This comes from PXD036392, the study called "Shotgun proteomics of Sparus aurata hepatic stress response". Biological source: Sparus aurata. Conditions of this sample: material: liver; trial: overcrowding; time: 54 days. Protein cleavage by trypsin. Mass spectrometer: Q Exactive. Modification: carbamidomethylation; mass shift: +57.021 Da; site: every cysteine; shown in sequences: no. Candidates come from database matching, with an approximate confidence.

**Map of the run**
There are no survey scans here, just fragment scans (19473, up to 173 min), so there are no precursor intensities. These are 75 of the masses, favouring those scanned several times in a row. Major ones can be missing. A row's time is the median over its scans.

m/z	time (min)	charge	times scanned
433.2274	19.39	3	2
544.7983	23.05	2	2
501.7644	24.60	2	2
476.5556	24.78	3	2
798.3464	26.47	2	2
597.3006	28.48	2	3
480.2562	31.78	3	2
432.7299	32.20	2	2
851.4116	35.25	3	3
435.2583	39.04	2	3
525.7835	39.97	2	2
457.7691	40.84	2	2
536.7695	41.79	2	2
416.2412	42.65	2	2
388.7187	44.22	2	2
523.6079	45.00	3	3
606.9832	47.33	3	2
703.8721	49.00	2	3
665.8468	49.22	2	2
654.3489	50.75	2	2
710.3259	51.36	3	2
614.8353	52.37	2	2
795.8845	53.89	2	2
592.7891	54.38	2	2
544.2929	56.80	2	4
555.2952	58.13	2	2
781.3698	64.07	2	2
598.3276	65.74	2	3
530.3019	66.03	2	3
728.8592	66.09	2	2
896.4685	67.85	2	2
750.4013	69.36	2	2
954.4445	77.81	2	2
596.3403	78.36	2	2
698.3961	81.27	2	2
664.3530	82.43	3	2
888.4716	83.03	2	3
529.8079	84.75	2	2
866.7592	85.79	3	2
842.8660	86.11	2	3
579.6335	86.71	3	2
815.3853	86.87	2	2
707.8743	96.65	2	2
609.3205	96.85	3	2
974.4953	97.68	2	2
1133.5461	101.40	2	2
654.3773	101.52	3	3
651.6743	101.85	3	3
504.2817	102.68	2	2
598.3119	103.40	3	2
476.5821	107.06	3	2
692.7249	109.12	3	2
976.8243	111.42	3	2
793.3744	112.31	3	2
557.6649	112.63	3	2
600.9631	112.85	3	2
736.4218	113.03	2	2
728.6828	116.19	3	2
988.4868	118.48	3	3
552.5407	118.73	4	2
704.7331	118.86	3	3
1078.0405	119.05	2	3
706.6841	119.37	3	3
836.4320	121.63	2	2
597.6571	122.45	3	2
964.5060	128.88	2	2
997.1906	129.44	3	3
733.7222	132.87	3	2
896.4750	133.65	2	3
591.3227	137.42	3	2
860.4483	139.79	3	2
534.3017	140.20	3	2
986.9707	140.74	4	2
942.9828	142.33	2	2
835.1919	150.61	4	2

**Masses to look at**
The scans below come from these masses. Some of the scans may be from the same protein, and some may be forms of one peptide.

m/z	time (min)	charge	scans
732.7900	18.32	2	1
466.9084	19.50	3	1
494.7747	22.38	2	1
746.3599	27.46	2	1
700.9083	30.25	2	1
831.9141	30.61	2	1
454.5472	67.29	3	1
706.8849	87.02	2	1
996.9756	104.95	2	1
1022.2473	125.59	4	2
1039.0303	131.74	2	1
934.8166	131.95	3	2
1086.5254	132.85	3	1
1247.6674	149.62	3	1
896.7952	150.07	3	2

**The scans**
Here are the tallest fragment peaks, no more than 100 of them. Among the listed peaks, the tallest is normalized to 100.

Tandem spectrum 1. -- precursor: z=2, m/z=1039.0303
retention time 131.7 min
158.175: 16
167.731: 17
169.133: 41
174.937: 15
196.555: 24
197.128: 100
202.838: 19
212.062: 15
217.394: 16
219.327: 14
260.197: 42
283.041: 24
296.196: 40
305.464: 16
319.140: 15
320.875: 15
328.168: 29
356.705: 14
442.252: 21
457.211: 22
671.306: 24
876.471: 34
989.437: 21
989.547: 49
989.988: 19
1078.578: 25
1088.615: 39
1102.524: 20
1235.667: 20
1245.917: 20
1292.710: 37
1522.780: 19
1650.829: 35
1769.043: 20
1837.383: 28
Fragment annotation:
y2 +LK	260.197
y8	876.471
y9 +L	989.547
y10 +V	1088.615
y12 +GF	1292.710
y15 +EDN	1650.829
b2 +VP	197.128
b3 +V	296.196
b6 +MED	671.306
b9 +NGF	989.437
a2	169.133
internal NGF	319.140
internal PVM	328.168
internal PVME	457.211
Suggested sequence: VPVMEDNGFVLTESDAILK
Est. probability: 0.99
Protein: glutathione transferase (gstt2, A0A671U3S8)

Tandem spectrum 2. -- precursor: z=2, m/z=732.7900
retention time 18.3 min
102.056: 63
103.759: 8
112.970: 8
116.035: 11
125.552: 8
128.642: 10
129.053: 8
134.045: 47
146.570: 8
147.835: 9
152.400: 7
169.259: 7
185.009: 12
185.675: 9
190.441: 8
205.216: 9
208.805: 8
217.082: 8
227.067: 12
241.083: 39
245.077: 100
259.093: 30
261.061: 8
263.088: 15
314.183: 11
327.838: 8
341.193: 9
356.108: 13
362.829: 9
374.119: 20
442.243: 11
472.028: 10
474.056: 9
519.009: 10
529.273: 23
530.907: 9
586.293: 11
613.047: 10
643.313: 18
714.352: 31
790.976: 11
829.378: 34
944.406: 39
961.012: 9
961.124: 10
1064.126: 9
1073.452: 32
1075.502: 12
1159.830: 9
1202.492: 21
Fragment annotation:
y1 +D	134.045
y2 +E	263.088
b3 +KGQ	314.183
b6 +SGA	529.273
b7 +G	586.293
b8 +G	643.313
b9 +A	714.352
b10 +D	829.378
b11 +D	944.406
b12 +E	1073.452
b13 +E	1202.492
y1-H2O	116.035
y2-H2O	245.077
y3-H2O	374.119
internal EE-H2O	241.083
internal EE	259.093
Imm-E	102.056
Suggested sequence: KGQSGAGGADDEEED
Est. probability: 0.99
Protein: Small ribosomal subunit protein uS4 (RPS9, A0A671XIM5)

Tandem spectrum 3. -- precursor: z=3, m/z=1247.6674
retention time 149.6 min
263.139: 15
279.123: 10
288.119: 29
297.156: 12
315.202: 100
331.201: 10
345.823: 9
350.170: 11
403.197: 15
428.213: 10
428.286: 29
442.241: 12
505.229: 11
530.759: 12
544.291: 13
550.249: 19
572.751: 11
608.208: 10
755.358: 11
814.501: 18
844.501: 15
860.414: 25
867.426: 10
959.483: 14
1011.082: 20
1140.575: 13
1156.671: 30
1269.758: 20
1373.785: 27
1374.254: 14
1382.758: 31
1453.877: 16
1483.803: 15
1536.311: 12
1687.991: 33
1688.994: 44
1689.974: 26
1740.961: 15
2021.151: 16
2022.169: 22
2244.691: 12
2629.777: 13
Fragment annotation:
y3 +PAK	315.202
y4 +L	428.286
y8	814.501
y11 +GWV	1156.671
y12 +L	1269.758
y14 +AI	1453.877
y16 +PH	1687.991
y16++	844.501
y19 +GYL	2021.151
y19++	1011.082
y26++	1382.758
b2 +YV	263.139
b3 +S	350.170
b5 +AE	550.249
b4-H2O	403.197
b8-H2O	860.414
b9-H2O	959.483
internal SAE	288.119
internal AELN	428.213
y16 iso1	1688.994
y19 iso1	2022.169
Suggested sequence: YVSAELNTVGLQTQTN(deam)GYLPHAILGWVTTALLPAK
Est. probability: 0.85
Alternative assignments: anything else, 0.15
Protein: Hydroxysteroid (17-beta) dehydrogenase 12b (hsd17b12b, A0A671Y4W9)

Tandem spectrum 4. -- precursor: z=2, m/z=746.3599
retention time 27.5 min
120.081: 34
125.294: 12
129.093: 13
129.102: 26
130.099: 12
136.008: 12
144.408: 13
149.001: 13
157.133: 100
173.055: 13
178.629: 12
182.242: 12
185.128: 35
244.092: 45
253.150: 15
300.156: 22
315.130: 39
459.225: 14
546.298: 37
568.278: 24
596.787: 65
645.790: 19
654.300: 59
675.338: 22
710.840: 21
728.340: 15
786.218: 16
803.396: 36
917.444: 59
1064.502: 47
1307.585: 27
Fragment annotation:
y4	546.298
y5 +E	675.338
y6 +Q	803.396
y7 +N	917.444
y7++	459.225
y8 +F	1064.502
y9++ +A	568.278
y10++ +G	596.787
y11 +D	1307.585
y11++	654.300
y12++ +L	710.840
b2 +AL	185.128
b3 +D	300.156
y1-H2O	129.102
y11-NH3++	645.790
a2	157.133
internal DG	173.055
internal EN	244.092
Imm-F	120.081
Suggested sequence: ALDGAFNQENREK
Est. probability: 0.99
Protein: Talin 1 (TLN1, A0A671YDV1)

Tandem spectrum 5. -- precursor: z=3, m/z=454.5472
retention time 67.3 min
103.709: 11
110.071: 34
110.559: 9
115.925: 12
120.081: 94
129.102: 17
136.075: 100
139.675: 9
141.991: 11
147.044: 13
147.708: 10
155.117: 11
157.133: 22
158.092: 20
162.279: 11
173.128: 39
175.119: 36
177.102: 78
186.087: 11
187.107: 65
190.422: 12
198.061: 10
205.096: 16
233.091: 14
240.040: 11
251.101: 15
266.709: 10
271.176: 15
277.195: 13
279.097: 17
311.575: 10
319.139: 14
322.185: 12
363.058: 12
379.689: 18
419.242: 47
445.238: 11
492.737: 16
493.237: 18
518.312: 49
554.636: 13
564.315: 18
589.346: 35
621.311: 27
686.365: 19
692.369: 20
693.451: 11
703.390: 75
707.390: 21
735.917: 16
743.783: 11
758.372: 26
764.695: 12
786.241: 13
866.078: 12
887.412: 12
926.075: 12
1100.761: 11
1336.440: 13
Fragment annotation:
y1 +R	175.119
y4 +WYP	621.311
y5 +H	758.372
y5++	379.689
y6 +E	887.412
y7++ +P	492.737
b2 +YD	279.097
y1-NH3	158.092
a2	251.101
Imm-H	110.071
Imm-Y	136.075
y7++ iso1	493.237
Suggested sequence: YDVPEHWYPR
Est. probability: 0.99
Protein: glutathione transferase (gstt2, A0A671U3S8)

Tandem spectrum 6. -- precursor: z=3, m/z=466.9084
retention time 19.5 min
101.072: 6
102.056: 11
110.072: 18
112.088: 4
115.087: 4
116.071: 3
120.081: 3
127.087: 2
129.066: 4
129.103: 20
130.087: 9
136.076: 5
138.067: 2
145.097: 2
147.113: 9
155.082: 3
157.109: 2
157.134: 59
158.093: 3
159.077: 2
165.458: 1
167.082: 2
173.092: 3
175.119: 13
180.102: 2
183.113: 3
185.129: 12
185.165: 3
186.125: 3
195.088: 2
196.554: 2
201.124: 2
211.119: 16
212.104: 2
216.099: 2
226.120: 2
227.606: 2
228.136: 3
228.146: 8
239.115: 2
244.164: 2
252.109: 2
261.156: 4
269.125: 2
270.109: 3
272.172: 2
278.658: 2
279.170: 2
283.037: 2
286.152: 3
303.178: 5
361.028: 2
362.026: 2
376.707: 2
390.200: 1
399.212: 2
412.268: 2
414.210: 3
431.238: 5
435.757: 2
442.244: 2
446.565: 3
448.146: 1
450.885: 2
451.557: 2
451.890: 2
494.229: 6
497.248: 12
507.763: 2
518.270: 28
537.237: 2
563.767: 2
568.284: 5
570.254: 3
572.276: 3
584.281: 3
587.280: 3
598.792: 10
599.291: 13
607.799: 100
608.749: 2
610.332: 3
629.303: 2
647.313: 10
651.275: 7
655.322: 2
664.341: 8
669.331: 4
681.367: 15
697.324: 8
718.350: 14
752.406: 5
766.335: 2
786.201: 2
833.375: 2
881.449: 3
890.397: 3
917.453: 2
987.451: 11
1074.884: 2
Fragment annotation:
y1 +R	175.119
y2 +Q	303.178
y3 +Q	431.238
y4 +S	518.270
y5 +E	647.313
y6 +A	718.350
y7 +D	833.375
y8 +G	890.397
y9 +P	987.451
y9++	494.229
y10++ +R	572.276
y11++ +A	607.799
y12++ +I	664.341
b2 +AI	185.129
b4 +AR	412.268
b7 +PGD	681.367
b8 +A	752.406
b8++	376.707
b9 +E	881.449
y1-H2O	157.109
y1-NH3	158.093
y2-NH3	286.152
y3-NH3	414.210
y5-H2O	629.303
y10-NH3++	563.767
y11-H2O++	598.792
y11-NH3++	599.291
a2	157.134
internal PG-CO	127.087
internal PG	155.082
internal SQ	216.099
internal AR	228.146
internal PGD	270.109
Imm-Q	101.072
Imm-E	102.056
Imm-R-NH3	112.088
Suggested sequence: AIARPGDAESQQR
Est. probability: 0.99
Protein: Talin 1 (TLN1, A0A671YDV1)

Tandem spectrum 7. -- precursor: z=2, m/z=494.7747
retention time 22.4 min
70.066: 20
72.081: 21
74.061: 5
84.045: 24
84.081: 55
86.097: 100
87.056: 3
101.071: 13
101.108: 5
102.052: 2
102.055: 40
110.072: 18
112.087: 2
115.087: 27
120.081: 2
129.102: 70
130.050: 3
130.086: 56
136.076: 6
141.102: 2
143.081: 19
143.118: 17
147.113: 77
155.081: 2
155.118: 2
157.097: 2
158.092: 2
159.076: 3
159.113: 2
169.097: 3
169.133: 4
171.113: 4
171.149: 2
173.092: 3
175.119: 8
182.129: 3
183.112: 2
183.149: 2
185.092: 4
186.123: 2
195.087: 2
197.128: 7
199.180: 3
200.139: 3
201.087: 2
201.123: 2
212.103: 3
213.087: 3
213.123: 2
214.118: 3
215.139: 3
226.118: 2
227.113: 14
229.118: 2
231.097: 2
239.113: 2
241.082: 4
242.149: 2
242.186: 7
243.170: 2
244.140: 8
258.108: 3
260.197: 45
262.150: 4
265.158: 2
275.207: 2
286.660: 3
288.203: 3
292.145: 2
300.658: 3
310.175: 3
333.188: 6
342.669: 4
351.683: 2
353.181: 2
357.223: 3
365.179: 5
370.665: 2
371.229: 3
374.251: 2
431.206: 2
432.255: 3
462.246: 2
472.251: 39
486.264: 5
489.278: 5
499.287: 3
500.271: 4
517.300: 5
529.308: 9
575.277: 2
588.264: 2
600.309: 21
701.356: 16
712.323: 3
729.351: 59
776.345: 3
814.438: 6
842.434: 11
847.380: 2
Fragment annotation:
y1 +K	147.113
y2 +L	260.197
y4 +QE	517.300
b2 +SR	244.140
b3 +L	357.223
b4 +D	472.251
b5 +Q	600.309
b5++	300.658
b6 +E	729.351
b6++	365.179
b7 +L	842.434
y1-H2O	129.102
y1-NH3	130.086
y2-H2O	242.186
y2-NH3	243.170
y3-H2O	371.229
y4-H2O	499.287
y4-NH3	500.271
b2-NH3	227.113
b5-NH3++	292.145
b6-NH3	712.323
a6	701.356
a7	814.438
prec-NH3++	486.264
internal LD-CO	201.123
internal LD	229.118
internal QE	258.108
Imm-E-H2O	84.045
Imm-K-NH3	84.081
Imm-L/I	86.097
Imm-Q	101.071
Imm-K	101.108
Imm-E	102.055
Imm-R-NH3	112.087
Suggested sequence: SRLDQELK
Est. probability: 0.80
Alternative assignments: anything else, 0.20
Protein: Small ribosomal subunit protein uS4 (RPS9, A0A671XIM5), if the peptide is right

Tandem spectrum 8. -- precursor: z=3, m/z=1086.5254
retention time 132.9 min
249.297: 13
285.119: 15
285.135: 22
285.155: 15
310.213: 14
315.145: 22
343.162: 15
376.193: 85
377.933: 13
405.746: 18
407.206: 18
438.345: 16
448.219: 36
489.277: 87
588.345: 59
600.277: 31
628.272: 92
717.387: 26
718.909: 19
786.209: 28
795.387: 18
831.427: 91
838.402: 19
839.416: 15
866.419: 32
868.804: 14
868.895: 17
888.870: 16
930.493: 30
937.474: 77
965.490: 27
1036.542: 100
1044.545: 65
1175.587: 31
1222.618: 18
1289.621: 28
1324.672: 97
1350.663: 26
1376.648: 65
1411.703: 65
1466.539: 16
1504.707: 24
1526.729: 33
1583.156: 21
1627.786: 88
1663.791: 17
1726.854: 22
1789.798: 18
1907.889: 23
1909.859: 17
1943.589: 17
Fragment annotation:
y3 +SNR	376.193
y4 +I	489.277
y5 +V	588.345
y6 +E	717.387
y7 +N	831.427
y8 +V	930.493
y9 +N	1044.545
y10 +M	1175.587
y11 +N	1289.621
y12 +S	1376.648
y13 +Q	1504.707
y18	1907.889
b5	628.272
b7 +PL	838.402
b8 +V	937.474
b9 +V	1036.542
b10 +W	1222.618
b11 +Q	1350.663
y16-H2O++	866.419
y17-NH3	1789.798
a5	600.277
internal HF	285.135
internal PLV	310.213
internal WQ	315.145
internal VNE	343.162
Suggested sequence: LDDHFPLVVWQTGSGTQSNMNVNEVISNR
Est. probability: 0.99
Protein: Fumarate hydratase, mitochondrial (FH, A0A671VNF3)

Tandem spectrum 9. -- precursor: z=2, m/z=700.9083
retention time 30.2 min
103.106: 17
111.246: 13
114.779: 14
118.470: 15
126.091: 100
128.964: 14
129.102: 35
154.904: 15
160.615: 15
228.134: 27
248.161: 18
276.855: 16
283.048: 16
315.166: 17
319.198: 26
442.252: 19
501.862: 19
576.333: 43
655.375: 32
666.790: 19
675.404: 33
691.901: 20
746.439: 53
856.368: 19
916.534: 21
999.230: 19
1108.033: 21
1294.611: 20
Fragment annotation:
y2 +TK	248.161
y3 +A	319.198
y7	746.439
y9 +LG	916.534
b7	655.375
y1-H2O	129.102
prec-H2O++	691.901
Suggested sequence: DVAKALGNLISATK
Est. probability: 0.90
Protein: Talin 1 (TLN1, A0A671YDV1)

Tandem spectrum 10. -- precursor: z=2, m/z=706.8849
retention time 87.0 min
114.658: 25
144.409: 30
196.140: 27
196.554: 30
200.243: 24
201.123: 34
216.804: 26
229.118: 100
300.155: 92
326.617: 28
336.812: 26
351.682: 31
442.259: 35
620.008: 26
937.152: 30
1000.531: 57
Fragment annotation:
y10	1000.531
b2 +DL	229.118
b3 +A	300.155
a2	201.123
Suggested sequence: DLALPSSPSSPLTK
Est. probability: 0.60
Alternative assignments: anything else, 0.40
Protein: Peptidoglycan recognition protein 6 (PGLYRP2, A0A671Y513), if the peptide is right

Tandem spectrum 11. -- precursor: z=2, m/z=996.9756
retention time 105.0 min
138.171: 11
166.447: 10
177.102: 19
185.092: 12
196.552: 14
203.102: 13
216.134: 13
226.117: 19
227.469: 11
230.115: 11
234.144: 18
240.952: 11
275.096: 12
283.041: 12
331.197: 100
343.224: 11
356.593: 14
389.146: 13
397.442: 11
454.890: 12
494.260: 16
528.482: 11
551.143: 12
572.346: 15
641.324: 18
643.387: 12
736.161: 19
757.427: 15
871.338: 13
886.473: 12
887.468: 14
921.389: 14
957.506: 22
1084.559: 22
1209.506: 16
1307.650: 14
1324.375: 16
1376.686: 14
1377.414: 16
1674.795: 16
Fragment annotation:
y2 +SK	234.144
y3 +P	331.197
y4 +Y	494.260
y5 +F	641.324
y9	1084.559
y14	1674.795
y2-H2O	216.134
a2	177.102
Suggested sequence: GFNPSDYQTTQIFYPSK
Est. probability: 0.90
Protein: Prolyl endopeptidase (PREP, A0A671WEK2)

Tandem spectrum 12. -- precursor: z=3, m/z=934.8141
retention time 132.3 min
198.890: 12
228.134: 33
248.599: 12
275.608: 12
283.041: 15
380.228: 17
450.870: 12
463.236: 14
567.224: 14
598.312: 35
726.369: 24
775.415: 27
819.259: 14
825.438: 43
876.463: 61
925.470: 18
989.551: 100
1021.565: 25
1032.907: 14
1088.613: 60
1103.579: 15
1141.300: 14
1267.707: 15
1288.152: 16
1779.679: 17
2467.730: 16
Relative to scan 1, this peptide measures about 725.37 Da heavier. Recurring here: scan 1's y8, y9 and y10. Shifted by that mass: that scan's b3 to 1021.565 (b9 here).
Fragment annotation:
y7	775.415
y8 +T	876.463
y9 +L	989.551
y10 +V	1088.613
y23++	1288.152
b2 +LN	228.134
b6	726.369
b7 +V	825.438
b9 +PV	1021.565
internal PMNRV	598.312
Suggested sequence: LNPMNRVPVMEDNGFVLTESDAILK
Est. probability: 0.90
Protein: glutathione transferase (gstt2, A0A671U3S8)

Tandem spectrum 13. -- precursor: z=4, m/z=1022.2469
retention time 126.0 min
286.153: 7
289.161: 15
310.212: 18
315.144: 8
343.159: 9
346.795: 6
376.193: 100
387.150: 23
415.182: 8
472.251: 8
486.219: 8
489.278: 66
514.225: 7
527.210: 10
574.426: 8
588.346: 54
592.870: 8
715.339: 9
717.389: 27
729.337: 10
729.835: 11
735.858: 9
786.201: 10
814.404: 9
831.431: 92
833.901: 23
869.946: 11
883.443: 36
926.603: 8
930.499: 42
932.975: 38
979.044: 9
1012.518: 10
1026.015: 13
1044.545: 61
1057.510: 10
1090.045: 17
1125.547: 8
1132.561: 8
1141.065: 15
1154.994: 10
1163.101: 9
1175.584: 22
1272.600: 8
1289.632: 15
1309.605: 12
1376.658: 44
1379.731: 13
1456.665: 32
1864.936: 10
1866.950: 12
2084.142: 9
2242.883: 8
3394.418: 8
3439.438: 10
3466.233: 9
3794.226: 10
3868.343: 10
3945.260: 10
Compared with scan 8, the neutral mass is about 828.40 Da heavier. The peaks in common include scan 8's y5, y6, y7, y8, y9, y10, y11 and y12. Moved by the same mass: scan 8's b5 to 1456.665 (b14 here), b9 to 1864.936 (b18 here).
Fragment annotation:
y2 +NR	289.161
y3 +S	376.193
y4 +I	489.278
y5 +V	588.346
y6 +E	717.389
y7 +N	831.431
y8 +V	930.499
y9 +N	1044.545
y10 +M	1175.584
y11 +N	1289.632
y12 +S	1376.658
b4	387.150
b5 +V	486.219
b11	1057.510
b13 +DH	1309.605
b14 +F	1456.665
b16++ +PL	833.901
b17++ +V	883.443
b18 +V	1864.936
b18++	932.975
b19++ +W	1026.015
b20++ +Q	1090.045
y4-NH3	472.251
y7-NH3	814.404
y11-NH3	1272.600
internal VW	286.153
internal PLV	310.212
internal WQ	315.144
internal VNE	343.159
internal ADEV	415.182
Suggested sequence: AADEVSAGKLDDHFPLVVWQTGSGTQSNMNVNEVISNR
Est. probability: 0.99
Protein: Fumarate hydratase, mitochondrial (FH, A0A671VNF3)

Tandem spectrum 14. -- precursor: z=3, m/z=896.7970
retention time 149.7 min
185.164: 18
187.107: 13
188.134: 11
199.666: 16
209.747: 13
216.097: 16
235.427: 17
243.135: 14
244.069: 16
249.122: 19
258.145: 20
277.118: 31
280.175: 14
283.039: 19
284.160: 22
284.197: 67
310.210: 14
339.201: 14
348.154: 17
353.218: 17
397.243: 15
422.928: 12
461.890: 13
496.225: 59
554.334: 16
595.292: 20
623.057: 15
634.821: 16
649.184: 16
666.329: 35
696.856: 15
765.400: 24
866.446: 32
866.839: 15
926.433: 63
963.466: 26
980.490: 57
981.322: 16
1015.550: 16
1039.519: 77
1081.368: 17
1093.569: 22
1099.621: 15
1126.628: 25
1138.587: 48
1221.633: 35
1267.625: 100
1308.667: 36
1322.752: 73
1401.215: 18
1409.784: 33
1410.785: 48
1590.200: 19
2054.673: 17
Fragment annotation:
y4	496.225
y5 +V	595.292
y6 +A	666.329
y7 +V	765.400
y8 +T	866.446
y9 +N	980.490
y10 +L	1093.569
y12 +GA	1221.633
y13 +S	1308.667
b2 +FE	277.118
b3 +A	348.154
b9	926.433
b10 +L	1039.519
b11 +V	1138.587
b12 +E	1267.625
y9-NH3	963.466
a2	249.122
internal VS	187.107
internal NT	216.097
internal EL	243.135
internal LSG	258.145
Suggested sequence: FEALAAHDALVELSGALNTVAVSMMK
Est. probability: 0.99
Protein: Fumarate hydratase, mitochondrial (FH, A0A671VNF3)
Probable co-eluting peptide: LGLVSPVILQSMFIFK [z=2] - b3 284.197, y4 554.334, y9 1126.628, y11 1322.752, y12 1409.784

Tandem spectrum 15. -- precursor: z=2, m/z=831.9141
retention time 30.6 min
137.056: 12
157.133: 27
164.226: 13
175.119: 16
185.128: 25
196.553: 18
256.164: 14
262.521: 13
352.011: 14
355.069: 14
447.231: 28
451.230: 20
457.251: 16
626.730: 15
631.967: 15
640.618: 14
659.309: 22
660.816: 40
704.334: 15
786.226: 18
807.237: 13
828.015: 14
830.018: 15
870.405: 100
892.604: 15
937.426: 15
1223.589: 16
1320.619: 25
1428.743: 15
Fragment annotation:
y1 +R	175.119
y4 +GSQ	447.231
y6 +PD	659.309
y8 +PN	870.405
y13	1320.619
y13++	660.816
y14++ +S	704.334
b2 +AL	185.128
b3 +A	256.164
a2	157.133
internal PGPAQ	451.230
Suggested sequence: ALASPGPAQPNPDGSQR
Est. probability: 0.99
Protein: Phosphatase and actin regulator 4 (LOC115578915, A0A671UT62)

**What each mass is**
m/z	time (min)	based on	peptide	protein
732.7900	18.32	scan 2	KGQSGAGGADDEEED	RPS9
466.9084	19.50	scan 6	AIARPGDAESQQR	TLN1
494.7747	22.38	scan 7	SRLDQELK (uncertain)	RPS9, if the peptide is right
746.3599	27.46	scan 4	ALDGAFNQENREK	TLN1
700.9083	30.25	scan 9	DVAKALGNLISATK	TLN1
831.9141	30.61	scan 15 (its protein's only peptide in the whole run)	ALASPGPAQPNPDGSQR	Phosphatase and actin regulator 4 (A0A671UT62) (rests on one peptide)
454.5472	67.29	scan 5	YDVPEHWYPR	gstt2
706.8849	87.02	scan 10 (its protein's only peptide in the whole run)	DLALPSSPSSPLTK (uncertain)	PGLYRP2, if the peptide is right (rests on one peptide)
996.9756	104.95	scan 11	GFNPSDYQTTQIFYPSK	PREP
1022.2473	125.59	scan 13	AADEVSAGKLDDHFPLVVWQTGSGTQSNMNVNEVISNR	Fumarate hydratase, mitochondrial (A0A671VNF3)
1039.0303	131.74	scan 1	VPVMEDNGFVLTESDAILK	gstt2
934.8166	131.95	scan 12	LNPMNRVPVMEDNGFVLTESDAILK	gstt2
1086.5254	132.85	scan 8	LDDHFPLVVWQTGSGTQSNMNVNEVISNR	Fumarate hydratase, mitochondrial (A0A671VNF3)
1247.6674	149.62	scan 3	YVSAELNTVGLQTQTN(deam)GYLPHAILGWVTTALLPAK	hsd17b12b
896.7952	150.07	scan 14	FEALAAHDALVELSGALNTVAVSMMK	Fumarate hydratase, mitochondrial (A0A671VNF3)

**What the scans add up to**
- Scans 1, 5 and 12: 3 peptides of glutathione transferase (gstt2, A0A671U3S8). These scans cover residues 95-119 and 125-134 of its 271 residues.
- Scans 4, 6 and 9: 3 peptides of Talin 1 (TLN1, A0A671YDV1). These scans cover residues 1174-1186, 1547-1559 and 2087-2100 of its 2544 residues.
- Scans 8, 13 and 14: 3 peptides of Fumarate hydratase, mitochondrial (FH, A0A671VNF3). These scans cover residues 112-149 and 301-326 of its 499 residues.